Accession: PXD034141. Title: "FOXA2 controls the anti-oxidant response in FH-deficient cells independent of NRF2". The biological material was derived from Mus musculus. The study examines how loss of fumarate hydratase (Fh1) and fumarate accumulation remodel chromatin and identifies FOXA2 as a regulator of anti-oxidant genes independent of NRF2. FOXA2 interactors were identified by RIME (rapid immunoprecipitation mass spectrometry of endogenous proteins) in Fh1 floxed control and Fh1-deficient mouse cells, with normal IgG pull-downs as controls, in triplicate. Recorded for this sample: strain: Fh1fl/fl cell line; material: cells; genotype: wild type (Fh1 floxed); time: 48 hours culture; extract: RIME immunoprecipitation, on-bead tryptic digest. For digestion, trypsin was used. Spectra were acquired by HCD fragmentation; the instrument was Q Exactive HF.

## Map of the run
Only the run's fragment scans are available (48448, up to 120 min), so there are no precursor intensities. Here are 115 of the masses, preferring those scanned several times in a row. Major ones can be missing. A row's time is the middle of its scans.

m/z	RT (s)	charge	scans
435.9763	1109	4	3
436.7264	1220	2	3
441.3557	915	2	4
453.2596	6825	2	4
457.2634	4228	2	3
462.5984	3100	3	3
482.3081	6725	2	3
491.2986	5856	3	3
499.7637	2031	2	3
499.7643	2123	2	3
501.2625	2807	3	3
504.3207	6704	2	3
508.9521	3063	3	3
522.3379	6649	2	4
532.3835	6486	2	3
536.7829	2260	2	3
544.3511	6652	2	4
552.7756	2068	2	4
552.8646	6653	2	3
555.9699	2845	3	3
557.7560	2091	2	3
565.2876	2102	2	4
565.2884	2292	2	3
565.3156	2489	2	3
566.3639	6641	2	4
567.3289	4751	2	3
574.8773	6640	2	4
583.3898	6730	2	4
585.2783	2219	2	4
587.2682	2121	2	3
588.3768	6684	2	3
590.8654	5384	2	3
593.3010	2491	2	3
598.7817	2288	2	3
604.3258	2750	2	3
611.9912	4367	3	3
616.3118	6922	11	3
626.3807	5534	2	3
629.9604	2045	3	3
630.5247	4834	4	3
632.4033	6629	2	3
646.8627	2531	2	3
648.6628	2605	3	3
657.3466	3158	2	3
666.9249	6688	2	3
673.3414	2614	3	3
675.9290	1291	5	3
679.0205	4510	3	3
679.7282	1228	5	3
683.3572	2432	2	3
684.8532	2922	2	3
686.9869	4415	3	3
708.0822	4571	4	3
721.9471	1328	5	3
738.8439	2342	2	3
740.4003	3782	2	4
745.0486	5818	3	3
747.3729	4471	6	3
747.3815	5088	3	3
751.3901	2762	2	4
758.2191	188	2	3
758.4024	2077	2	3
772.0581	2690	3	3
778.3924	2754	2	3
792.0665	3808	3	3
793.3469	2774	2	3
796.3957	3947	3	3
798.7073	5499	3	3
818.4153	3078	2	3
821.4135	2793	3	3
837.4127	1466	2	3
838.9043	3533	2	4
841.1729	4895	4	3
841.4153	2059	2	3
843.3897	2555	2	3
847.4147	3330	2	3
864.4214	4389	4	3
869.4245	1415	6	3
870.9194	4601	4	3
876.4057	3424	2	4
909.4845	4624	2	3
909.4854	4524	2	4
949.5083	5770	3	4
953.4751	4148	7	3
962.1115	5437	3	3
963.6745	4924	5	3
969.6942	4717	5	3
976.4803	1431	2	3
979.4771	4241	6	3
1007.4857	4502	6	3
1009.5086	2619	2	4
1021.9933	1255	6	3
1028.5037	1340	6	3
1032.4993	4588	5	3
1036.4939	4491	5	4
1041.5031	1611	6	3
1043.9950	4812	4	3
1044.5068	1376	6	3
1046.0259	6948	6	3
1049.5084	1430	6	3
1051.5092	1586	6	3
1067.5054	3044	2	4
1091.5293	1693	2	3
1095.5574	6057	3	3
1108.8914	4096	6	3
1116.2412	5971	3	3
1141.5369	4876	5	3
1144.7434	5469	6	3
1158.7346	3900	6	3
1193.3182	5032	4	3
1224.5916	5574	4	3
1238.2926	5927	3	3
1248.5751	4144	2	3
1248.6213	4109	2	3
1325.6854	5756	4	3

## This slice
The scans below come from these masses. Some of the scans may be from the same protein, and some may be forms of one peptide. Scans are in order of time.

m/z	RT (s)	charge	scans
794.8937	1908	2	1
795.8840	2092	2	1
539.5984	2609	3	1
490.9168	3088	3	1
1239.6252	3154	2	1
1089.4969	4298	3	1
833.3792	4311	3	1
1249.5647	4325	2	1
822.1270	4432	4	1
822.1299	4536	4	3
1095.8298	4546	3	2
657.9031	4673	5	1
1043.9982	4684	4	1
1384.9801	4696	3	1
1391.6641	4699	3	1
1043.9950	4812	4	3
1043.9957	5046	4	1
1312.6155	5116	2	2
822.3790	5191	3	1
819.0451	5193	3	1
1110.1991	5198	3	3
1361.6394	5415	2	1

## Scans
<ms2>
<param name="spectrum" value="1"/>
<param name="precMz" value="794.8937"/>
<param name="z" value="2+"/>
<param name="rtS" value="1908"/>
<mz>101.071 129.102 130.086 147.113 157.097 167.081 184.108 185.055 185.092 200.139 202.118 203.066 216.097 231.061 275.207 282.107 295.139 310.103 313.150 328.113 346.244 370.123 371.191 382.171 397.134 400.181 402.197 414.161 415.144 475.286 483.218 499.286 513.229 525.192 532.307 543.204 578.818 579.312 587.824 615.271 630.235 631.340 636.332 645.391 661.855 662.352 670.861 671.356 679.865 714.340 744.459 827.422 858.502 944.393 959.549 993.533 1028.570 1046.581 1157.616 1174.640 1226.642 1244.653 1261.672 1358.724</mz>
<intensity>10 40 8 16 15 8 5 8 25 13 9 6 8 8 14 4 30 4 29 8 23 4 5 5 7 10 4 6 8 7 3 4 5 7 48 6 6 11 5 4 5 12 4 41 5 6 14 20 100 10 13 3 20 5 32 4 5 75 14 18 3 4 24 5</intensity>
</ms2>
Peptide: DDPSQSTNVLGEAKK - 0.99
From: Immunoglobulin G-binding protein A (spa, P38507, Staphylococcus aureus), a common contaminant
Peak identities:
- 147.113: y1
- 275.207: y2
- 346.244: y3
- 475.286: y4
- 532.307: y5
- 645.391: y6
- 744.459: y7
- 858.502: y8
- 959.549: y9
- 1046.581: y10
- 1174.640: y11
- 587.824: y11^2
- 1261.672: y12
- 631.340: y12^2
- 1358.724: y13
- 679.865: y13^2
- 231.061: b2
- 328.113: b3
- 415.144: b4
- 543.204: b5
- 630.235: b6
- 944.393: b9
- 129.102: y1-H2O
- 130.086: y1-NH3
- 1028.570: y10-H2O
- 1157.616: y11-NH3
- 578.818: y11-H2O^2
- 579.312: y11-NH3^2
- 1244.653: y12-NH3
- 670.861: y13-H2O^2
- 671.356: y13-NH3^2
- 310.103: b3-H2O
- 397.134: b4-H2O
- 525.192: b5-H2O
- 203.066: a2
- 157.097: int(PS-CO)
- 167.081: int(PS-H2O)
- 185.092: int(PS)
- 200.139: int(AK)
- 216.097: int(SQ)
- 295.139: int(PSQ-H2O)
- 313.150: int(PSQ)
- 371.191: int(LGEA)
- 400.181: int(PSQS)
- 402.197: int(STNV)
- 615.271: int(PSQSTN)
- 101.071: imm Q

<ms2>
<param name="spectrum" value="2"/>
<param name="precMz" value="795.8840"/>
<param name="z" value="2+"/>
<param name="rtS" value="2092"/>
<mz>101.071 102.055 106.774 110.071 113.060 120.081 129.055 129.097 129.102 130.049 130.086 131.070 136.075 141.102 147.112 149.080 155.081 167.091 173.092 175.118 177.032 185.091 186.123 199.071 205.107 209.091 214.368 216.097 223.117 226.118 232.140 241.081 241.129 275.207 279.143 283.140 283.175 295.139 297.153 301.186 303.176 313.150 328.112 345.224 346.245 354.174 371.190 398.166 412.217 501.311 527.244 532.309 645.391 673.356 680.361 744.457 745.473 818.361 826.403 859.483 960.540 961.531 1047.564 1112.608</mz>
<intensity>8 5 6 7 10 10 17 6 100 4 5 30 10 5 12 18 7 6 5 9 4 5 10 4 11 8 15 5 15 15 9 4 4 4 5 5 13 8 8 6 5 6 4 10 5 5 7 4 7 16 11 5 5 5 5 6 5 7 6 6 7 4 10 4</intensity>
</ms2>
Peptide: DDPSQSTN(+0.98)VLGEAKK at M+1 - 0.90
From: Immunoglobulin G-binding protein A (spa, P38507, Staphylococcus aureus), a common contaminant
Peak identities:
- 147.112: y1
- 275.207: y2
- 346.245: y3
- 532.309: y5
- 645.391: y6
- 744.457: y7
- 859.483: y8
- 960.540: y9
- 1047.564: y10
- 680.361: y13^2
- 328.112: b3
- 129.102: y1-H2O
- 130.086: y1-NH3
- 101.071: imm Q
- 102.055: imm E

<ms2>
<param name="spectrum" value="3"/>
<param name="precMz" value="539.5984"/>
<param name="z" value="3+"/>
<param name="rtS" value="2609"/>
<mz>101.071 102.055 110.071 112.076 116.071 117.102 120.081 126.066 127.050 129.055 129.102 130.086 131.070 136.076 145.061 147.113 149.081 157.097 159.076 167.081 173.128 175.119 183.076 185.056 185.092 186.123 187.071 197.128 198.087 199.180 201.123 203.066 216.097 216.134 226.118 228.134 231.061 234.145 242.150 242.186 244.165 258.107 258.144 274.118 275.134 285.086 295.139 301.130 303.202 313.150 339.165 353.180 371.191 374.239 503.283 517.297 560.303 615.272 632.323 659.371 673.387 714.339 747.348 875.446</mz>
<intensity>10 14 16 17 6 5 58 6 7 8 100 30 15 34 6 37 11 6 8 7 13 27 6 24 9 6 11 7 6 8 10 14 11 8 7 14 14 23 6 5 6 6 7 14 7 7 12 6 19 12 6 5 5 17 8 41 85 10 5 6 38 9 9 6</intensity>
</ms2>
Relative to scan 1, this peptide measures about 28.00 Da heavier. Recurring here: that scan's b2 and y1. Moved by the same mass: scan 1's y2 to 303.202, y3 to 374.239, y4 to 503.283, y5 to 560.303, y6 to 673.387.
Peptide: DDPSQSTNVLGEAK(+27.99)K - 0.90
From: Immunoglobulin G-binding protein A (spa, P38507, Staphylococcus aureus), a common contaminant
Peak identities:
- 147.113: y1
- 303.202: y2
- 374.239: y3
- 503.283: y4
- 560.303: y5
- 673.387: y6
- 231.061: b2
- 129.102: y1-H2O
- 130.086: y1-NH3
- 203.066: a2
- 258.107: int(GEA)
- 295.139: int(PSQ-H2O)
- 313.150: int(PSQ)
- 371.191: int(LGEA)
- 615.272: int(PSQSTN)
- 101.071: imm Q
- 102.055: imm E

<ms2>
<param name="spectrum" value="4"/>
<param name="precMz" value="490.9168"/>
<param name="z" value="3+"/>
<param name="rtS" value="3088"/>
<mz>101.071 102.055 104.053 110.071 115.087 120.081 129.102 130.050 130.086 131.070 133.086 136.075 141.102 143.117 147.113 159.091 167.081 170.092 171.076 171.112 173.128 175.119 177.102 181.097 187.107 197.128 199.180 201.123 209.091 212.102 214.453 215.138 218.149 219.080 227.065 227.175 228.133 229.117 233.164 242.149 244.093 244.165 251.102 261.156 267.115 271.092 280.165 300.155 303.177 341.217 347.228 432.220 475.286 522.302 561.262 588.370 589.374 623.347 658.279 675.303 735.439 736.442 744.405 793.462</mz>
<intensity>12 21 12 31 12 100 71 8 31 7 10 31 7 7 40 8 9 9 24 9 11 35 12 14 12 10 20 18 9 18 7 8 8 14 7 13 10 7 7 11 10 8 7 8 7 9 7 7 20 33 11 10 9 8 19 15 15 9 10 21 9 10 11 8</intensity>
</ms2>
Peptide: ILNMPNLNEEQR - 0.99
From: Immunoglobulin G-binding protein A (spa, P38507, Staphylococcus aureus), a common contaminant
Peak identities:
- 175.119: y1
- 303.177: y2
- 432.220: y3
- 561.262: y4
- 675.303: y5
- 227.175: b2
- 341.217: b3
- 658.279: y5-NH3
- 199.180: a2
- 101.071: imm Q
- 102.055: imm E
- 104.053: imm M

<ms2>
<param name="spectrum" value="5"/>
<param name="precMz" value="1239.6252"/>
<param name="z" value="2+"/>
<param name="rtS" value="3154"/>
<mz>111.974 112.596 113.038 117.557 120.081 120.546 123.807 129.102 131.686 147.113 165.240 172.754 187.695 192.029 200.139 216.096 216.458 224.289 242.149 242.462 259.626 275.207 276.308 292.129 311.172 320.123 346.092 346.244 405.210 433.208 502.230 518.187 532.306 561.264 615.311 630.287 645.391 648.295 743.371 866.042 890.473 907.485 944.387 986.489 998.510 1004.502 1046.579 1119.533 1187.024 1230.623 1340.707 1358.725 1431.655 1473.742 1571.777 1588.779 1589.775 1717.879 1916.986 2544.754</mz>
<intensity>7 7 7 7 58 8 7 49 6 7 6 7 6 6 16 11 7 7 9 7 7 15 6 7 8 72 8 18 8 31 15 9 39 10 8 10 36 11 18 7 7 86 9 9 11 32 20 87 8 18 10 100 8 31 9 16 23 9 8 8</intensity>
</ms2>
Peptide: N(+0.98)GFIQSLKDDPSQSTNVLGEAKK at M+1 - 0.90
From: Immunoglobulin G-binding protein A (spa, P38507, Staphylococcus aureus), a common contaminant
Peak identities:
- 147.113: y1
- 275.207: y2
- 346.244: y3
- 532.306: y5
- 645.391: y6
- 1046.579: y10
- 1358.725: y13
- 1473.742: y14
- 1588.779: y15
- 1916.986: y18
- 320.123: b3
- 433.208: b4
- 561.264: b5
- 648.295: b6
- 1004.502: b9
- 1119.533: b10
- 129.102: y1-H2O
- 1340.707: y13-H2O
- 630.287: b6-H2O
- 743.371: b7-H2O
- 986.489: b9-H2O
- 292.129: a3
- 405.210: a4
- 1230.623: precursor-NH3^2
- 200.139: int(AK)
- 216.096: int(QS)
- 242.149: int(IQ)
- 120.081: imm F
- 1589.775: y15 isotope

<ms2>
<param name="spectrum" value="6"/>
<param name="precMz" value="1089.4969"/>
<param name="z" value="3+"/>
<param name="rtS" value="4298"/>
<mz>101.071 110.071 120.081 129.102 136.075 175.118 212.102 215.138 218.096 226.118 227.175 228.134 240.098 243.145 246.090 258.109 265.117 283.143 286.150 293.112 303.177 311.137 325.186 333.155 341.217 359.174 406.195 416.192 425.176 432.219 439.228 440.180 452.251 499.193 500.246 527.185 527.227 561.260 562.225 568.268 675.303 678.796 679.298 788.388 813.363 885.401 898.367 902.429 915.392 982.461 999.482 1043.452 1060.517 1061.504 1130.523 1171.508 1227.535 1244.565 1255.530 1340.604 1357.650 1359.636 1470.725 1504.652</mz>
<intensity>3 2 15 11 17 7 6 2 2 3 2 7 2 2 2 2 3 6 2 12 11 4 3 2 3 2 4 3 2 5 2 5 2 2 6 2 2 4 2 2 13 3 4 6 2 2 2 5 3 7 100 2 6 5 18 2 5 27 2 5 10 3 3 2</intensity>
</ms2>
Relative to scan 4, the neutral mass is about 1795.74 Da heavier. The peaks in common include that scan's y1, y2, y3, y4 and y5.
Peptide: ADNNFNKEQQN(-17.03)AFYEILNMPNLNEEQR - 0.60; alternatively ADNNFNKEQQ(-17.03)NAFYEILNMPNLNEEQR - 0.05
These differ only in where the modification sits.
From: Immunoglobulin G-binding protein A (spa, P38507, Staphylococcus aureus), a common contaminant, if the peptide is right
Peak identities (best match):
- 175.118: y1
- 303.177: y2
- 432.219: y3
- 561.260: y4
- 675.303: y5
- 788.388: y6
- 902.429: y7
- 999.482: y8
- 500.246: y8^2
- 1130.523: y9
- 1244.565: y10
- 1357.650: y11
- 1470.725: y12
- 562.225: b5
- 1504.652: b13
- 286.150: y2-NH3
- 885.401: y7-NH3
- 982.461: y8-NH3
- 1227.535: y10-NH3
- 915.392: b8-H2O
- 1043.452: b9-H2O
- 1171.508: b10-H2O
- 212.102: int(PN)
- 218.096: int(NM-CO)
- 227.175: int(IL)
- 228.134: int(LN)
- 240.098: int(EQ-H2O)
- 243.145: int(NK)
- 246.090: int(NM)
- 258.109: int(EQ)
- 265.117: int(YE-CO)
- 283.143: int(FY-CO)
- 293.112: int(YE)
- 311.137: int(FY)
- 325.186: int(PNL)
- 341.217: int(ILN)
- 359.174: int(LNM)
- 406.195: int(YEI)
- 425.176: int(QQN(-17.03)A)
- 439.228: int(PNLN)
- 440.180: int(FYE)
- 568.268: int(PNLNE)
- 101.071: imm Q
- 120.081: imm F
- 136.075: imm Y

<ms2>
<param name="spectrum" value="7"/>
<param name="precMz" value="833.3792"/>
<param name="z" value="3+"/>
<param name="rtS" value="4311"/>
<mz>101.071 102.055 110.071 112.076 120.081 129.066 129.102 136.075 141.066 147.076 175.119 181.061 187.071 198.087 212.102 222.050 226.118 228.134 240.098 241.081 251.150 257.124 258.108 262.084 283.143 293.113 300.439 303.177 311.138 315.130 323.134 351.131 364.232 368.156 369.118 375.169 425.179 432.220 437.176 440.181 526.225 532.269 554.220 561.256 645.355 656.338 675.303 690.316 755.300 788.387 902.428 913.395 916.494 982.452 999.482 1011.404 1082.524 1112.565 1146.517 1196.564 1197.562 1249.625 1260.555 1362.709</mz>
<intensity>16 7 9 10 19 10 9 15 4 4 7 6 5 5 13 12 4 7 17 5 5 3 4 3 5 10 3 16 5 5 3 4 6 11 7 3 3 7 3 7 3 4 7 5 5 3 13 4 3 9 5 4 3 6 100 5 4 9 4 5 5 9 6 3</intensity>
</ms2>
Peptide: EQQN(+0.98)AFYEILNM(+15.99)PNLNEEQR at M+1 - 0.90
From: Immunoglobulin G-binding protein A (spa, P38507, Staphylococcus aureus), a common contaminant
Peak identities:
- 175.119: y1
- 303.177: y2
- 432.220: y3
- 561.256: y4
- 675.303: y5
- 788.387: y6
- 902.428: y7
- 999.482: y8
- 1146.517: y9
- 1260.555: y10
- 258.108: b2
- 1011.404: b8
- 982.452: y8-NH3
- 1082.524: y9-CH4SO
- 1196.564: y10-CH4SO
- 240.098: b2-H2O
- 241.081: b2-NH3
- 368.156: b3-H2O
- 554.220: b5-H2O
- 102.055: a1
- 187.071: int(N(+0.98)A)
- 212.102: int(PN)
- 228.134: int(LN)
- 257.124: int(QQ)
- 262.084: int(NM(+15.99))
- 283.143: int(FY-CO)
- 293.113: int(YE)
- 311.138: int(FY)
- 315.130: int(QN(+0.98)A)
- 375.169: int(LNM(+15.99))
- 440.181: int(FYE)
- 101.071: imm Q
- 120.081: imm F
- 136.075: imm Y
- 1197.562: y10-CH4SO isotope

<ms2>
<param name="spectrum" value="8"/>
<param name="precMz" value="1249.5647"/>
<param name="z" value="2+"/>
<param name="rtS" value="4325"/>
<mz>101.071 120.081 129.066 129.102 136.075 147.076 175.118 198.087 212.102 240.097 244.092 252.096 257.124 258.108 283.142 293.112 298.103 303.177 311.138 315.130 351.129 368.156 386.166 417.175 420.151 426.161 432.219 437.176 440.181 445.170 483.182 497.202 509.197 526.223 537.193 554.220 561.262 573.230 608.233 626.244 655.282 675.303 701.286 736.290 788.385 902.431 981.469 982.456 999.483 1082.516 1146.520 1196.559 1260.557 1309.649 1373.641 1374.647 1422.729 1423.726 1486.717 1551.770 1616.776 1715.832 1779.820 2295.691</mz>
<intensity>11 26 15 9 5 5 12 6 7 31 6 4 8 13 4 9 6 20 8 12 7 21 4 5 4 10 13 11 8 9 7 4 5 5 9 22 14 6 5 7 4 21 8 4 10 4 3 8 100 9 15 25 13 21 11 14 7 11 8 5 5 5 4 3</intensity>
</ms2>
Peptide: EQQN(+0.98)AFYEILNM(+15.99)PNLNEEQR at M+1 - 0.85
From: Immunoglobulin G-binding protein A (spa, P38507, Staphylococcus aureus), a common contaminant
Peak identities:
- 175.118: y1
- 303.177: y2
- 432.219: y3
- 561.262: y4
- 675.303: y5
- 788.385: y6
- 902.431: y7
- 999.483: y8
- 1146.520: y9
- 1260.557: y10
- 1373.641: y11
- 1486.717: y12
- 258.108: b2
- 386.166: b3
- 981.469: y8-H2O
- 982.456: y8-NH3
- 1082.516: y9-CH4SO
- 1196.559: y10-CH4SO
- 1309.649: y11-CH4SO
- 1422.729: y12-CH4SO
- 1551.770: y13-CH4SO
- 240.097: b2-H2O
- 368.156: b3-H2O
- 483.182: b4-H2O
- 554.220: b5-H2O
- 701.286: b6-H2O
- 212.102: int(PN)
- 244.092: int(QN(+0.98))
- 257.124: int(QQ)
- 283.142: int(FY-CO)
- 293.112: int(YE)
- 311.138: int(FY)
- 315.130: int(QN(+0.98)A)
- 440.181: int(FYE)
- 497.202: int(N(+0.98)AFY)
- 101.071: imm Q
- 120.081: imm F
- 136.075: imm Y
- 1374.647: y11 isotope
- 1423.726: y12-CH4SO isotope

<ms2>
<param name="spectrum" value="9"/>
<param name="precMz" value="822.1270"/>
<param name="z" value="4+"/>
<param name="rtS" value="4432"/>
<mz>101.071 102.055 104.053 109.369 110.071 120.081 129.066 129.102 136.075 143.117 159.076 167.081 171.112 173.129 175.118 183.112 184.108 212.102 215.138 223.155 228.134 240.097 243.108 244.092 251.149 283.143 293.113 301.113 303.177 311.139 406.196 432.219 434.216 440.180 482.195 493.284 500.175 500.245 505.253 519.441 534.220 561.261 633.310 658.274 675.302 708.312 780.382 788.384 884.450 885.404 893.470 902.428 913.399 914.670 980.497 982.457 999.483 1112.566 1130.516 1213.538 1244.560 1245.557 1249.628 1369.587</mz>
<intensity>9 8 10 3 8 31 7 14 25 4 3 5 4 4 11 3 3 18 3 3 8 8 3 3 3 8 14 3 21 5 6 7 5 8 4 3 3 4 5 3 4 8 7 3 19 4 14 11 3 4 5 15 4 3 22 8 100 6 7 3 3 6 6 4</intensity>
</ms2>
Peptide: ADNNFNKEQQNAFYEILN(+0.98)MPNLNEEQR at M+1 - 0.30; alternatively ADNN(+0.98)FNKEQQNAFYEILNMPNLNEEQR at M+1 - 0.20; alternatively ADNNFNKEQQN(+0.98)AFYEILN(+0.98)MPNLNEEQR - 0.05
From: Immunoglobulin G-binding protein A (spa, P38507, Staphylococcus aureus), a common contaminant, if the peptide is right
Peak identities (best match):
- 175.118: y1
- 303.177: y2
- 432.219: y3
- 561.261: y4
- 675.302: y5
- 788.384: y6
- 902.428: y7
- 999.483: y8
- 500.245: y8^2
- 1130.516: y9
- 1245.557: y10
- 301.113: b3
- 658.274: y5-NH3
- 885.404: y7-NH3
- 982.457: y8-NH3
- 159.076: a2
- 184.108: int(PN-CO)
- 212.102: int(PN)
- 228.134: int(NL)
- 243.108: int(QN)
- 244.092: int(NE)
- 283.143: int(FY-CO)
- 293.113: int(YE)
- 311.139: int(FY)
- 406.196: int(YEI)
- 440.180: int(FYE)
- 101.071: imm Q
- 102.055: imm E
- 104.053: imm M
- 120.081: imm F
- 136.075: imm Y

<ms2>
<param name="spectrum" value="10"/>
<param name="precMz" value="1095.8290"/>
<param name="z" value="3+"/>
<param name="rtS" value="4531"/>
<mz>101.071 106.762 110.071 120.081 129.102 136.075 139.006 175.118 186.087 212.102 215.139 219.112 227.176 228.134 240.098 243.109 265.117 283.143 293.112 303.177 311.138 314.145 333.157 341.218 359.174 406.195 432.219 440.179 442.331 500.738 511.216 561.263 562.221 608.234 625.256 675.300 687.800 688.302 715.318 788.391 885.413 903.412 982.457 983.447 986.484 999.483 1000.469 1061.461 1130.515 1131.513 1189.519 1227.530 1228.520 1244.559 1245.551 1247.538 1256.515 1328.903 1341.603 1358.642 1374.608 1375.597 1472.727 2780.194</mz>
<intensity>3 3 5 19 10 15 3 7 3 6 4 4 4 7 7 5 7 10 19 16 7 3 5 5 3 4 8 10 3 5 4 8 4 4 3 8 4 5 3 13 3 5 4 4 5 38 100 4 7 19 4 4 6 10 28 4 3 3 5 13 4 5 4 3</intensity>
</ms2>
Peptide: ADNNFNKEQQNAFYEILNMPN(+0.98)LNEEQR at M+1 - 0.60; alternatively ADNNFNKEQQN(+0.98)AFYEILNMPN(+0.98)LNEEQR - 0.20
The extra dalton could be deamidation or an isotope peak.
From: Immunoglobulin G-binding protein A (spa, P38507, Staphylococcus aureus), a common contaminant, if the peptide is right
Peak identities (best match):
- 175.118: y1
- 303.177: y2
- 432.219: y3
- 561.263: y4
- 675.300: y5
- 788.391: y6
- 903.412: y7
- 1000.469: y8
- 500.738: y8^2
- 1131.513: y9
- 1245.551: y10
- 1358.642: y11
- 562.221: b5
- 1061.461: b9
- 1189.519: b10
- 1374.608: b12
- 687.800: b12^2
- 885.413: y7-H2O
- 982.457: y8-H2O
- 983.447: y8-NH3
- 1227.530: y10-H2O
- 1228.520: y10-NH3
- 1341.603: y11-NH3
- 186.087: int(NA)
- 219.112: int(AF)
- 227.176: int(IL)
- 228.134: int(LN)
- 243.109: int(QN)
- 265.117: int(YE-CO)
- 283.143: int(FY-CO)
- 293.112: int(YE)
- 311.138: int(FY)
- 314.145: int(QNA)
- 333.157: int(NAF)
- 341.218: int(ILN)
- 359.174: int(LNM)
- 406.195: int(YEI)
- 440.179: int(FYE)
- 511.216: int(AFYE)
- 101.071: imm Q
- 120.081: imm F
- 136.075: imm Y
- 688.302: b12^2 isotope

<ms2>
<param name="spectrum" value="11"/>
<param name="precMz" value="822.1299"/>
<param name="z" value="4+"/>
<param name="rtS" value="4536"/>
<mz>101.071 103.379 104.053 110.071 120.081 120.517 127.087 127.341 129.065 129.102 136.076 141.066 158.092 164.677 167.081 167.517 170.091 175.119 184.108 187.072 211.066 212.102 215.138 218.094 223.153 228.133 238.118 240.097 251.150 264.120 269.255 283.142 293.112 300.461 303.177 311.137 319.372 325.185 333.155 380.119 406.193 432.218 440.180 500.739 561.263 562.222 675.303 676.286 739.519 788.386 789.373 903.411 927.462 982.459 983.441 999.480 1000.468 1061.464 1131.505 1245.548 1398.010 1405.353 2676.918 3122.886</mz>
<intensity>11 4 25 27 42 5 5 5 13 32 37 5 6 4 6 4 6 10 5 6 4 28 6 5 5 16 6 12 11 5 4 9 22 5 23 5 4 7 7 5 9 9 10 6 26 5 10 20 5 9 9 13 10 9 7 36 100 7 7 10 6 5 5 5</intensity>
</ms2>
Peptide: ADNNFNKEQQNAFYEILNMPNLN(+0.98)EEQR at M+1 - 0.80
From: Immunoglobulin G-binding protein A (spa, P38507, Staphylococcus aureus), a common contaminant, if the peptide is right
Peak identities:
- 175.119: y1
- 303.177: y2
- 432.218: y3
- 561.263: y4
- 676.286: y5
- 789.373: y6
- 903.411: y7
- 1000.468: y8
- 500.739: y8^2
- 1131.505: y9
- 1245.548: y10
- 187.072: b2
- 562.222: b5
- 1061.464: b9
- 158.092: y1-NH3
- 982.459: y8-H2O
- 983.441: y8-NH3
- 184.108: int(PN-CO)
- 212.102: int(PN)
- 228.133: int(LN)
- 283.142: int(FY-CO)
- 293.112: int(YE)
- 311.137: int(FY)
- 325.185: int(PNL)
- 333.155: int(NAF)
- 406.193: int(YEI)
- 440.180: int(FYE)
- 101.071: imm Q
- 104.053: imm M
- 120.081: imm F
- 136.076: imm Y

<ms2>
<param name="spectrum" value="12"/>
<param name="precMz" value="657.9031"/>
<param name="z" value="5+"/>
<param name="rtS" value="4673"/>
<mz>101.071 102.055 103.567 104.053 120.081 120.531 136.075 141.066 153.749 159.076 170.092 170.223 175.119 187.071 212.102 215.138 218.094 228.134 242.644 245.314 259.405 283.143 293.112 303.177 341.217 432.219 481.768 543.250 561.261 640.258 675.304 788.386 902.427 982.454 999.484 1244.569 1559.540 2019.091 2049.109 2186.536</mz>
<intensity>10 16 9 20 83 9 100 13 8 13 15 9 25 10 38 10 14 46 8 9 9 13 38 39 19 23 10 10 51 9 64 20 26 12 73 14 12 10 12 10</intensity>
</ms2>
Peptide: ADNN(+0.98)FNKEQQNAFYEILNMPNLNEEQR at M+1 - 0.25; alternatively ADN(+0.98)NFNKEQQNAFYEILNMPNLNEEQR at M+1 - 0.25
From: Immunoglobulin G-binding protein A (spa, P38507, Staphylococcus aureus), a common contaminant, if the peptide is right
Peak identities (best match):
- 175.119: y1
- 303.177: y2
- 432.219: y3
- 561.261: y4
- 675.304: y5
- 788.386: y6
- 902.427: y7
- 999.484: y8
- 1244.569: y10
- 187.071: b2
- 543.250: y4-H2O
- 982.454: y8-NH3
- 159.076: a2
- 212.102: int(PN)
- 228.134: int(LN)
- 293.112: int(YE)
- 341.217: int(ILN)
- 101.071: imm Q
- 102.055: imm E
- 104.053: imm M
- 120.081: imm F
- 136.075: imm Y

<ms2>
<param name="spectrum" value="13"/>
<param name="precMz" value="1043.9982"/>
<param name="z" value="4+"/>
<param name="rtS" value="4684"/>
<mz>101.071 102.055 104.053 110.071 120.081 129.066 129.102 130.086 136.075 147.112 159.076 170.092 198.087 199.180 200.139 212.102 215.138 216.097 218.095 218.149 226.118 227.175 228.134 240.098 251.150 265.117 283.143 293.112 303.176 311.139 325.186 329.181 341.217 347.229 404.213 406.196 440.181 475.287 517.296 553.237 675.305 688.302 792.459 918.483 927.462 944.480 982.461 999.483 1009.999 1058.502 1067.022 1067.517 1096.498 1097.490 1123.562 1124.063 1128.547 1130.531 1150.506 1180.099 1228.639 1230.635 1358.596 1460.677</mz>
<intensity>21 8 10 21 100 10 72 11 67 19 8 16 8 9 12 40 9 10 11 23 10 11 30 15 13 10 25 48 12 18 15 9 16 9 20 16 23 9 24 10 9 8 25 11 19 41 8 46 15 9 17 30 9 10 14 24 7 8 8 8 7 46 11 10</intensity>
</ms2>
Peptide: ADNNFNKEQQNAFYEILNMPNLNEEQRN(+0.98)GFIQSLK at M+1 - 0.20; alternatively ADNNFNKEQQN(+0.98)AFYEILNMPNLNEEQRN(+0.98)GFIQSLK - 0.15; alternatively ADNN(+0.98)FNKEQQNAFYEILNMPNLNEEQRN(+0.98)GFIQSLK - 0.10; alternatively ADNNFN(+0.98)KEQQNAFYEILNMPNLNEEQRN(+0.98)GFIQSLK - 0.10
From: Immunoglobulin G-binding protein A (spa, P38507, Staphylococcus aureus), a common contaminant, if the peptide is right
Peak identities (best match):
- 147.112: y1
- 347.229: y3
- 475.287: y4
- 792.459: y7
- 944.480: y16^2
- 1009.999: y17^2
- 1067.022: y18^2
- 1123.562: y19^2
- 1180.099: y20^2
- 129.102: y1-H2O
- 130.086: y1-NH3
- 1058.502: y18-NH3^2
- 159.076: a2
- 325.186: int(PNL)
- 329.181: int(IQS)
- 341.217: int(ILN)
- 406.196: int(YEI)
- 440.181: int(FYE)
- 101.071: imm Q
- 102.055: imm E
- 104.053: imm M
- 120.081: imm F
- 136.075: imm Y
- 1067.517: y18^2 isotope
- 1124.063: y19^2 isotope

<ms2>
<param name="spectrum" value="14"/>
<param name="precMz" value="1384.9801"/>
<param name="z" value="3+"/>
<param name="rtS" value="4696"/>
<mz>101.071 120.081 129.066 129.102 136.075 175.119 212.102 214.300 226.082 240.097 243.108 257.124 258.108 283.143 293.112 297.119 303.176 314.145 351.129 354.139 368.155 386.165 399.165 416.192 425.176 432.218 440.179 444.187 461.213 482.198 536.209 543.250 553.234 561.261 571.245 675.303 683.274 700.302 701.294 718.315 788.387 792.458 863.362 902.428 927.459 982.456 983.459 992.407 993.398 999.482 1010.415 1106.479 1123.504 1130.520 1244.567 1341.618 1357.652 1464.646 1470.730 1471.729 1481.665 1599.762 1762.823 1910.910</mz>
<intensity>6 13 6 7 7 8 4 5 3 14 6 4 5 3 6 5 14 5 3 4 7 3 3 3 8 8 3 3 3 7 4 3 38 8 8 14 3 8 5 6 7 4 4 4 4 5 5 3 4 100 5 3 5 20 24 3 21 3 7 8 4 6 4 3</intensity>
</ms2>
Peptide: LNESQ(+0.98)APKADNNFNKEQQNAFYEILNMPNLNEEQR at M+1 - 0.15; alternatively LNESQAPKADNNFNKEQ(+0.98)QNAFYEILNMPNLNEEQR at M+1 - 0.15; alternatively LN(+0.98)ESQAPKADNNFNKEQQN(+0.98)AFYEILNMPNLNEEQR - 0.05
From: Immunoglobulin G-binding protein A (spa, P38507, Staphylococcus aureus), a common contaminant, if the peptide is right
Peak identities (best match):
- 175.119: y1
- 303.176: y2
- 432.218: y3
- 561.261: y4
- 675.303: y5
- 788.387: y6
- 902.428: y7
- 999.482: y8
- 1130.520: y9
- 1244.567: y10
- 1357.652: y11
- 1470.730: y12
- 1599.762: y13
- 1762.823: y14
- 543.250: y4-H2O
- 982.456: y8-NH3
- 212.102: int(PN)
- 240.097: int(EQ-H2O)
- 243.108: int(QN)
- 257.124: int(QQ)
- 258.108: int(EQ)
- 293.112: int(YE)
- 314.145: int(QNA)
- 368.155: int(EQQ-H2O)
- 386.165: int(EQQ)
- 440.179: int(FYE)
- 461.213: int(QNAF)
- 101.071: imm Q
- 120.081: imm F
- 136.075: imm Y
- 983.459: y8-NH3 isotope
- 1471.729: y12 isotope

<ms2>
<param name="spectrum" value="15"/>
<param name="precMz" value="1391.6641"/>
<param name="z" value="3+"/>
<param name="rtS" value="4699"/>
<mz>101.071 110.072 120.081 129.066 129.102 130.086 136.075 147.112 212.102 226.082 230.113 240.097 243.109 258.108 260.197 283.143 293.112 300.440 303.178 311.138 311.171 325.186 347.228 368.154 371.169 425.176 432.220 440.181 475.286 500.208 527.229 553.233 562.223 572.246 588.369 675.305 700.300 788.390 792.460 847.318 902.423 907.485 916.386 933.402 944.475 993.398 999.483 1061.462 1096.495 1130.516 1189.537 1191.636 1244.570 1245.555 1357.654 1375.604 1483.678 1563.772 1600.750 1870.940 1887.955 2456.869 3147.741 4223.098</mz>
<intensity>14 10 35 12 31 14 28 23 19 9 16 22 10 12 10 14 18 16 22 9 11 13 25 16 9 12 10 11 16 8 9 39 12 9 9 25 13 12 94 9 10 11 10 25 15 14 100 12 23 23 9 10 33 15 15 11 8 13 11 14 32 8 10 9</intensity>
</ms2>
Peptide: ADNNFNKEQQNAFYEILNMPNLNEEQRN(+0.98)GFIQSLK at M+1 - 0.50; alternatively ADNNFNKEQQN(+0.98)AFYEILNMPNLNEEQRN(+0.98)GFIQSLK - 0.30
The extra dalton could be deamidation or an isotope peak.
From: Immunoglobulin G-binding protein A (spa, P38507, Staphylococcus aureus), a common contaminant, if the peptide is right
Peak identities (best match):
- 147.112: y1
- 260.197: y2
- 347.228: y3
- 475.286: y4
- 588.369: y5
- 792.460: y7
- 907.485: y8
- 1191.636: y10
- 1563.772: y13
- 1887.955: y16
- 944.475: y16^2
- 562.223: b5
- 933.402: b8
- 1061.462: b9
- 129.102: y1-H2O
- 130.086: y1-NH3
- 1870.940: y16-NH3
- 916.386: b8-NH3
- 325.186: int(PNL)
- 371.169: int(QQN)
- 440.181: int(FYE)
- 500.208: int(EQQN)
- 101.071: imm Q
- 120.081: imm F
- 136.075: imm Y

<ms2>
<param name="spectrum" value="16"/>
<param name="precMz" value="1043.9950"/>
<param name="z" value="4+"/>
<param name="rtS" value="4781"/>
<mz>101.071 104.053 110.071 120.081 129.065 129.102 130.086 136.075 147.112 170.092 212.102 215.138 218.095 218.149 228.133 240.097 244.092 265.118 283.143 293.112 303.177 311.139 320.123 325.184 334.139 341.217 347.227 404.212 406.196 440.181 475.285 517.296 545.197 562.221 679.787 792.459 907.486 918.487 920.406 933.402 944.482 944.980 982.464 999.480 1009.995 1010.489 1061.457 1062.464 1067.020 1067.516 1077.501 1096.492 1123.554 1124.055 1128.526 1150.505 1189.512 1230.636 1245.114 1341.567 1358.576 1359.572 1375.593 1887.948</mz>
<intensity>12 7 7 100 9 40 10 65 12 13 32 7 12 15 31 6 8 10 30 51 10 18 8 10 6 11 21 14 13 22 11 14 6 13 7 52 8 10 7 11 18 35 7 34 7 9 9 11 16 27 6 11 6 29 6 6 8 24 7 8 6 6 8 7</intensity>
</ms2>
Peptide: ADNNFNKEQQNAFYEILN(+0.98)MPNLNEEQRN(+0.98)GFIQSLK - 0.40; alternatively ADNNFNKEQQN(+0.98)AFYEILNMPNLNEEQRN(+0.98)GFIQSLK - 0.20; alternatively ADNNFNKEQQNAFYEILNMPNLNEEQRN(+0.98)GFIQSLK at M+1 - 0.05; alternatively ADNNFNKEQQNAFYEILNMPN(+0.98)LNEEQRN(+0.98)GFIQSLK - 0.05
From: Immunoglobulin G-binding protein A (spa, P38507, Staphylococcus aureus), a common contaminant, if the peptide is right
Peak identities (best match):
- 147.112: y1
- 347.227: y3
- 475.285: y4
- 792.459: y7
- 907.486: y8
- 1887.948: y16
- 944.482: y16^2
- 1009.995: y17^2
- 1067.516: y18^2
- 1124.055: y19^2
- 1245.114: y21^2
- 562.221: b5
- 933.402: b8
- 1061.457: b9
- 1189.512: b10
- 129.102: y1-H2O
- 130.086: y1-NH3
- 545.197: b5-NH3
- 212.102: int(PN)
- 228.133: int(NL)
- 244.092: int(NE)
- 265.118: int(YE-CO)
- 283.143: int(FY-CO)
- 293.112: int(YE)
- 311.139: int(FY)
- 320.123: int(N(+0.98)GF)
- 325.184: int(PNL)
- 406.196: int(YEI)
- 440.181: int(FYE)
- 101.071: imm Q
- 104.053: imm M
- 120.081: imm F
- 136.075: imm Y
- 944.980: y16^2 isotope
- 1010.489: y17^2 isotope
- 1062.464: b9 isotope

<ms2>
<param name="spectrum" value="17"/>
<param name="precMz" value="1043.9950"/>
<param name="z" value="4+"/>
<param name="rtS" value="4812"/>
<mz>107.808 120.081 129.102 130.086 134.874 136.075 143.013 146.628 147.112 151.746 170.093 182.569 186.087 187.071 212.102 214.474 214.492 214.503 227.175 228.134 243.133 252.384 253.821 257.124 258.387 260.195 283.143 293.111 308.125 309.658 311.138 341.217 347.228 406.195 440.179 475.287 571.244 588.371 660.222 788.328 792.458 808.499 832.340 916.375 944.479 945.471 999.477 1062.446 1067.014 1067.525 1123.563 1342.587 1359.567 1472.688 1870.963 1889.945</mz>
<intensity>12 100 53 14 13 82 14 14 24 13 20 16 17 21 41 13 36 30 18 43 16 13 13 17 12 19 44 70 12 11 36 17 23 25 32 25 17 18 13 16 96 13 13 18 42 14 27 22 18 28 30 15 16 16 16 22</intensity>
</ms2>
Peptide: ADNN(+0.98)FNKEQQNAFYEILNMPNLNEEQRN(+0.98)GFIQSLK - 0.30; alternatively ADN(+0.98)NFNKEQQNAFYEILNMPNLNEEQRN(+0.98)GFIQSLK - 0.30; alternatively ADNNFN(+0.98)KEQQNAFYEILNMPNLNEEQRN(+0.98)GFIQSLK - 0.15
These differ only in where the modification sits.
From: Immunoglobulin G-binding protein A (spa, P38507, Staphylococcus aureus), a common contaminant, if the peptide is right
Peak identities (best match):
- 147.112: y1
- 260.195: y2
- 347.228: y3
- 475.287: y4
- 588.371: y5
- 792.458: y7
- 944.479: y16^2
- 1067.014: y18^2
- 1123.563: y19^2
- 187.071: b2
- 1062.446: b9
- 129.102: y1-H2O
- 130.086: y1-NH3
- 660.222: b6-NH3
- 916.375: b8-H2O
- 186.087: int(NA)
- 212.102: int(PN)
- 227.175: int(IL)
- 228.134: int(LN)
- 243.133: int(EI)
- 257.124: int(QQ)
- 283.143: int(FY-CO)
- 293.111: int(YE)
- 311.138: int(FY)
- 341.217: int(ILN)
- 406.195: int(YEI)
- 440.179: int(FYE)
- 120.081: imm F
- 136.075: imm Y

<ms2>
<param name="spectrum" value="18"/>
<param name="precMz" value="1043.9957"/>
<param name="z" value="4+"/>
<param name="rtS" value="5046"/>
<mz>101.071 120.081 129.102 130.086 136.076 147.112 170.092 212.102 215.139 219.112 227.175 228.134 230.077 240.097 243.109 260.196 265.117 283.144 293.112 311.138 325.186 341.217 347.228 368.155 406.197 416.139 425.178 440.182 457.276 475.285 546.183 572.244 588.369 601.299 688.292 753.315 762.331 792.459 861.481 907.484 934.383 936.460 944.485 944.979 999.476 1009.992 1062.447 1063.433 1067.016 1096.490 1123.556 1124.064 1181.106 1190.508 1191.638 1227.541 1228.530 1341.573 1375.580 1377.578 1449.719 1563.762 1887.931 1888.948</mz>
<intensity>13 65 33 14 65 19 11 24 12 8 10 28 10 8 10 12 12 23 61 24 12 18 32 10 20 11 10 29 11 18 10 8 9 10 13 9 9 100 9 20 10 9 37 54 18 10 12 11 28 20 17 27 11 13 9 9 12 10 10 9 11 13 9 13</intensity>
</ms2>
Peptide: ADN(+0.98)NFNKEQQNAFYEILNMPNLNEEQRN(+0.98)GFIQSLK - 0.60; alternatively ADNN(+0.98)FNKEQQNAFYEILNMPNLNEEQRN(+0.98)GFIQSLK - 0.35
These differ only in where the modification sits.
From: Immunoglobulin G-binding protein A (spa, P38507, Staphylococcus aureus), a common contaminant
Peak identities (best match):
- 147.112: y1
- 260.196: y2
- 347.228: y3
- 475.285: y4
- 588.369: y5
- 792.459: y7
- 907.484: y8
- 1191.638: y10
- 1449.719: y12
- 1563.762: y13
- 1887.931: y16
- 944.485: y16^2
- 1009.992: y17^2
- 1067.016: y18^2
- 1123.556: y19^2
- 416.139: b4
- 934.383: b8
- 1062.447: b9
- 1190.508: b10
- 1375.580: b12
- 688.292: b12^2
- 129.102: y1-H2O
- 130.086: y1-NH3
- 457.276: y4-H2O
- 546.183: b5-NH3
- 753.315: b13-NH3^2
- 212.102: int(PN)
- 219.112: int(AF)
- 227.175: int(IL)
- 228.134: int(LN)
- 230.077: int(N(+0.98)N)
- 243.109: int(QN)
- 265.117: int(YE-CO)
- 283.144: int(FY-CO)
- 293.112: int(YE)
- 311.138: int(FY)
- 325.186: int(PNL)
- 341.217: int(ILN)
- 406.197: int(YEI)
- 440.182: int(FYE)
- 101.071: imm Q
- 120.081: imm F
- 136.076: imm Y
- 944.979: y16^2 isotope
- 1124.064: y19^2 isotope
- 1888.948: y16 isotope

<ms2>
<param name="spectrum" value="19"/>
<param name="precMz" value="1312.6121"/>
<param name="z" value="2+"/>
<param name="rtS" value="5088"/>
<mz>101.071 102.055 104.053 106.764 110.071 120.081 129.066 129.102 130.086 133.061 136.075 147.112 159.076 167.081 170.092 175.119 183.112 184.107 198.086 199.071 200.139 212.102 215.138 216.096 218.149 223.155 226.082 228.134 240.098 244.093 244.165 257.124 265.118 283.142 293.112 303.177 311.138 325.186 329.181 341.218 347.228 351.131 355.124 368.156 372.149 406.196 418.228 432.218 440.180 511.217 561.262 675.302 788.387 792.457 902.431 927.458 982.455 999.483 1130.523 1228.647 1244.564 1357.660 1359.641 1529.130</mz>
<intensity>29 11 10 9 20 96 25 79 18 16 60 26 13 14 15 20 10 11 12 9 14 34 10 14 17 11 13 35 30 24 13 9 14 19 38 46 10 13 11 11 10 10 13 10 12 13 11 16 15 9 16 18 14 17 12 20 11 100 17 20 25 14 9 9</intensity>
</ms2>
Against scan 4, this peptide measures about 1153.48 Da heavier. Shared peaks include that scan's y1, y2, y3, y4 and y5.
Peptide: KEQQNAFYEILNM(+15.99)PNLNEEQR - 0.90
From: Immunoglobulin G-binding protein A (spa, P38507, Staphylococcus aureus), a common contaminant
Peak identities:
- 175.119: y1
- 303.177: y2
- 432.218: y3
- 561.262: y4
- 675.302: y5
- 788.387: y6
- 902.431: y7
- 999.483: y8
- 982.455: y8-NH3
- 325.186: int(PNL)
- 341.218: int(ILN)
- 406.196: int(YEI)
- 440.180: int(FYE)
- 511.217: int(AFYE)
- 101.071: imm Q
- 102.055: imm E
- 104.053: imm M
- 120.081: imm F
- 136.075: imm Y

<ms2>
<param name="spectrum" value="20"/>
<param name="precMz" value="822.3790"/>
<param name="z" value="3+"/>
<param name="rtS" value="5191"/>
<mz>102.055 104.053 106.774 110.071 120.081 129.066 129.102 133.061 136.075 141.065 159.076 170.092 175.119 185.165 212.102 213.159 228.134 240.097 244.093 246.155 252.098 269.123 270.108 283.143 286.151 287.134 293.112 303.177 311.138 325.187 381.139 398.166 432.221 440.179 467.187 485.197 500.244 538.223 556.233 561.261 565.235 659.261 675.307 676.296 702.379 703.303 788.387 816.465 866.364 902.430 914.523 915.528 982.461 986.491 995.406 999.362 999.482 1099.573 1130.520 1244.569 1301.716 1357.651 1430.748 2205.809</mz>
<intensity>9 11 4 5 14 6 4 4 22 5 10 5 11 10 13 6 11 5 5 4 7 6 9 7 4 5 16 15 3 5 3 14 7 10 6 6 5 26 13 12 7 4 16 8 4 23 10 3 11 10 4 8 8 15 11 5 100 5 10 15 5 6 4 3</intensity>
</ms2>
Relative to scan 4, this peptide measures about 994.39 Da heavier. Shared peaks include scan 4's y1, y2, y3, y4 and y5.
Peptide: (+26.02)-DQQSAFYEILNMPNLNEEQR - 0.90
From: Immunoglobulin G-binding protein A (spa, P38507, Staphylococcus aureus), a common contaminant
Peak identities:
- 175.119: y1
- 303.177: y2
- 432.221: y3
- 561.261: y4
- 675.307: y5
- 788.387: y6
- 902.430: y7
- 999.482: y8
- 500.244: y8^2
- 1130.520: y9
- 1244.569: y10
- 1357.651: y11
- 270.108: b2
- 398.166: b3
- 485.197: b4
- 556.233: b5
- 703.303: b6
- 866.364: b7
- 995.406: b8
- 286.151: y2-NH3
- 982.461: y8-NH3
- 252.098: b2-H2O
- 381.139: b3-NH3
- 467.187: b4-H2O
- 538.223: b5-H2O
- 141.065: int(SA-H2O)
- 159.076: int(SA)
- 212.102: int(PN)
- 228.134: int(LN)
- 244.093: int(NE)
- 269.123: int(QSA-H2O)
- 283.143: int(FY-CO)
- 287.134: int(QSA)
- 293.112: int(YE)
- 311.138: int(FY)
- 325.187: int(PNL)
- 440.179: int(FYE)
- 102.055: imm E
- 104.053: imm M
- 120.081: imm F
- 136.075: imm Y

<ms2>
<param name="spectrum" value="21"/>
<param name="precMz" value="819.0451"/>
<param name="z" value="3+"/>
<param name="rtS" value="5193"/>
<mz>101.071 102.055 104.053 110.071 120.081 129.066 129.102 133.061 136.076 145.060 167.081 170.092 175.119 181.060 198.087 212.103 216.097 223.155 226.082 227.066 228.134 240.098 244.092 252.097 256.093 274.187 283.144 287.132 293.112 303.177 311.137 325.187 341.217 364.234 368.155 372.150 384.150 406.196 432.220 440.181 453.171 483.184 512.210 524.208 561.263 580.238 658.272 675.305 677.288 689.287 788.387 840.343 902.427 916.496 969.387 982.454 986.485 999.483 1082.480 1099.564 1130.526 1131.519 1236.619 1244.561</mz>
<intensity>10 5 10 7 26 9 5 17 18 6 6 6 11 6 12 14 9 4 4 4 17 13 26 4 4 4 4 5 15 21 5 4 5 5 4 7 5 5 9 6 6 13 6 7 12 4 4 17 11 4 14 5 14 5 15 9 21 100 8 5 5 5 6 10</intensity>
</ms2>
Relative to scan 20, the neutral mass is about 10.00 Da lighter. Recurring here: scan 20's y1, y2, y3, y4, y5, y6, y7 and y8.
Peptide: DQQSAFYEILNM(+15.99)PNLNEEQR - 0.99
From: Immunoglobulin G-binding protein A (spa, P38507, Staphylococcus aureus), a common contaminant
Peak identities:
- 175.119: y1
- 303.177: y2
- 432.220: y3
- 561.263: y4
- 675.305: y5
- 788.387: y6
- 902.427: y7
- 999.483: y8
- 244.092: b2
- 372.150: b3
- 677.288: b6
- 840.343: b7
- 969.387: b8
- 1082.480: b9
- 658.272: y5-NH3
- 982.454: y8-NH3
- 226.082: b2-H2O
- 227.066: b2-NH3
- 512.210: b5-H2O
- 216.097: a2
- 212.103: int(PN)
- 228.134: int(LN)
- 283.144: int(FY-CO)
- 287.132: int(QSA)
- 293.112: int(YE)
- 311.137: int(FY)
- 325.187: int(PNL)
- 341.217: int(ILN)
- 406.196: int(YEI)
- 440.181: int(FYE)
- 101.071: imm Q
- 102.055: imm E
- 104.053: imm M
- 120.081: imm F
- 136.076: imm Y

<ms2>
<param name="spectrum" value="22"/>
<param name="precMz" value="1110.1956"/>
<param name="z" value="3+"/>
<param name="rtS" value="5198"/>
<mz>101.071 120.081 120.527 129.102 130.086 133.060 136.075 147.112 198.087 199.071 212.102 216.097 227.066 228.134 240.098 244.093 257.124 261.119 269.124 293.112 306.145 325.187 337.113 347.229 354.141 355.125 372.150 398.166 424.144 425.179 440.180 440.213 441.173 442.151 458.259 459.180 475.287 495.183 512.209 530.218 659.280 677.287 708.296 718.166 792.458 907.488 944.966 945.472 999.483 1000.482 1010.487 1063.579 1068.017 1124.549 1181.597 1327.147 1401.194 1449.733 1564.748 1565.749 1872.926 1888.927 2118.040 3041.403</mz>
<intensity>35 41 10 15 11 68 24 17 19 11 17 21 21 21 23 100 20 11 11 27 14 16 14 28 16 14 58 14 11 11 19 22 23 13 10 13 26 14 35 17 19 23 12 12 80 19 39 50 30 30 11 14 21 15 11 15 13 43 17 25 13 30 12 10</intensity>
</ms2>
Compared with scan 21, this peptide measures about 873.45 Da heavier. Recurring here: scan 21's b2, b3 and b6.
Peptide: DQQSAFYEILNMPNLN(+0.98)EEQRN(+0.98)GFIQSLK - 0.95
From: Immunoglobulin G-binding protein A (spa, P38507, Staphylococcus aureus), a common contaminant
Peak identities:
- 147.112: y1
- 347.229: y3
- 475.287: y4
- 792.458: y7
- 907.488: y8
- 1063.579: y9
- 1449.733: y12
- 1564.748: y13
- 1888.927: y16
- 944.966: y16^2
- 1010.487: y17^2
- 244.093: b2
- 372.150: b3
- 459.180: b4
- 530.218: b5
- 677.287: b6
- 129.102: y1-H2O
- 130.086: y1-NH3
- 458.259: y4-NH3
- 227.066: b2-NH3
- 354.141: b3-H2O
- 355.125: b3-NH3
- 441.173: b4-H2O
- 442.151: b4-NH3
- 512.209: b5-H2O
- 659.280: b6-H2O
- 216.097: a2
- 212.102: int(PN)
- 228.134: int(LN)
- 257.124: int(QQ)
- 293.112: int(YE)
- 306.145: int(SAF)
- 325.187: int(PNL)
- 440.180: int(FYE)
- 440.213: int(PNLN(+0.98))
- 101.071: imm Q
- 120.081: imm F
- 136.075: imm Y
- 945.472: y16^2 isotope
- 1565.749: y13 isotope

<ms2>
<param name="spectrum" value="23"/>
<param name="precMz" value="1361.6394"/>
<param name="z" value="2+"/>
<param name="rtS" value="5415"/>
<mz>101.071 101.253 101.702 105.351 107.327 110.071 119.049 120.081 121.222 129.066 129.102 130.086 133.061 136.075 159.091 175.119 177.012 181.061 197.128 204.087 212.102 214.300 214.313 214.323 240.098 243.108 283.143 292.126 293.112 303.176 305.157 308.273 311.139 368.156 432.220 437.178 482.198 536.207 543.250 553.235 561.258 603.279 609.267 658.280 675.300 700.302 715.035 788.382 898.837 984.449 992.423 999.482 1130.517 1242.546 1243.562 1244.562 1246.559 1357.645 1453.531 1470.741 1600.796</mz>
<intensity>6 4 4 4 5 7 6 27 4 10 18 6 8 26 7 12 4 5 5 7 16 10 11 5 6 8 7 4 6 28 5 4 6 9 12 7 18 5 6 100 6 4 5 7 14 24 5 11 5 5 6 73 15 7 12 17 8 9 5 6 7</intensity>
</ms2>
Relative to scan 4, this peptide measures about 1251.54 Da heavier. The peaks in common include that scan's y1, y2, y3, y4 and y5.
Peptide: NKEQQNAFYEILNMPNLNEEQR - 0.98
From: Immunoglobulin G-binding protein A (spa, P38507, Staphylococcus aureus), a common contaminant
Peak identities:
- 175.119: y1
- 303.176: y2
- 432.220: y3
- 561.258: y4
- 675.300: y5
- 788.382: y6
- 999.482: y8
- 1130.517: y9
- 1244.562: y10
- 1357.645: y11
- 1470.741: y12
- 543.250: y4-H2O
- 658.280: y5-NH3
- 101.071: imm Q
- 120.081: imm F
- 136.075: imm Y

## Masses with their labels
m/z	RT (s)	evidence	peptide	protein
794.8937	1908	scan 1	DDPSQSTNVLGEAKK	spa of Staphylococcus aureus, a contaminant
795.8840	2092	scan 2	DDPSQSTN(+0.98)VLGEAKK at M+1	spa of Staphylococcus aureus, a contaminant
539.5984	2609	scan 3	DDPSQSTNVLGEAK(+27.99)K	spa of Staphylococcus aureus, a contaminant
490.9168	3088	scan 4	ILNMPNLNEEQR	spa of Staphylococcus aureus, a contaminant
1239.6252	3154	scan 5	N(+0.98)GFIQSLKDDPSQSTNVLGEAKK at M+1	spa of Staphylococcus aureus, a contaminant
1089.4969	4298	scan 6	ADNNFNKEQQN(-17.03)AFYEILNMPNLNEEQR (uncertain)	spa of Staphylococcus aureus, a contaminant, if the peptide is right
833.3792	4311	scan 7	EQQN(+0.98)AFYEILNM(+15.99)PNLNEEQR at M+1	spa of Staphylococcus aureus, a contaminant
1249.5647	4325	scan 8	EQQN(+0.98)AFYEILNM(+15.99)PNLNEEQR at M+1	spa of Staphylococcus aureus, a contaminant
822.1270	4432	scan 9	ADNNFNKEQQNAFYEILN(+0.98)MPNLNEEQR at M+1 (only a guess)	spa of Staphylococcus aureus, a contaminant, if the peptide is right
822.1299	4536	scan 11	ADNNFNKEQQNAFYEILNMPNLN(+0.98)EEQR at M+1 (uncertain)	spa of Staphylococcus aureus, a contaminant, if the peptide is right
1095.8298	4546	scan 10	ADNNFNKEQQNAFYEILNMPN(+0.98)LNEEQR at M+1 (uncertain)	spa of Staphylococcus aureus, a contaminant, if the peptide is right
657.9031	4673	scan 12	ADNN(+0.98)FNKEQQNAFYEILNMPNLNEEQR at M+1 (only a guess)	spa of Staphylococcus aureus, a contaminant, if the peptide is right
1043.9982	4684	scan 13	ADNNFNKEQQNAFYEILNMPNLNEEQRN(+0.98)GFIQSLK at M+1 (only a guess)	spa of Staphylococcus aureus, a contaminant, if the peptide is right
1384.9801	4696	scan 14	LNESQ(+0.98)APKADNNFNKEQQNAFYEILNMPNLNEEQR at M+1 (only a guess)	spa of Staphylococcus aureus, a contaminant, if the peptide is right
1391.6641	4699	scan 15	ADNNFNKEQQNAFYEILNMPNLNEEQRN(+0.98)GFIQSLK at M+1 (only a guess)	spa of Staphylococcus aureus, a contaminant, if the peptide is right
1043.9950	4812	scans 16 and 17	ADNNFNKEQQNAFYEILN(+0.98)MPNLNEEQRN(+0.98)GFIQSLK (only a guess)	spa of Staphylococcus aureus, a contaminant, if the peptide is right
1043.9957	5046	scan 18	ADN(+0.98)NFNKEQQNAFYEILNMPNLNEEQRN(+0.98)GFIQSLK (site uncertain)	spa of Staphylococcus aureus, a contaminant
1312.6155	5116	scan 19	KEQQNAFYEILNM(+15.99)PNLNEEQR	spa of Staphylococcus aureus, a contaminant
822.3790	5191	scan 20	(+26.02)-DQQSAFYEILNMPNLNEEQR	spa of Staphylococcus aureus, a contaminant
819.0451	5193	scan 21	DQQSAFYEILNM(+15.99)PNLNEEQR	spa of Staphylococcus aureus, a contaminant
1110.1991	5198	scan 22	DQQSAFYEILNMPNLN(+0.98)EEQRN(+0.98)GFIQSLK	spa of Staphylococcus aureus, a contaminant
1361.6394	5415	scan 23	NKEQQNAFYEILNMPNLNEEQR	spa of Staphylococcus aureus, a contaminant

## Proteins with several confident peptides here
- Scans 1, 2, 3, 4, 5, 7, 8, 18, 19, 20, 21, 22 and 23: 9 peptides of Immunoglobulin G-binding protein A (spa, P38507, Staphylococcus aureus), a common contaminant. These scans cover residues 103-145 and 154-188 of its 508 residues. Scans 6, 9, 10, 11, 12, 13, 14, 15, 16 and 17 may belong here too.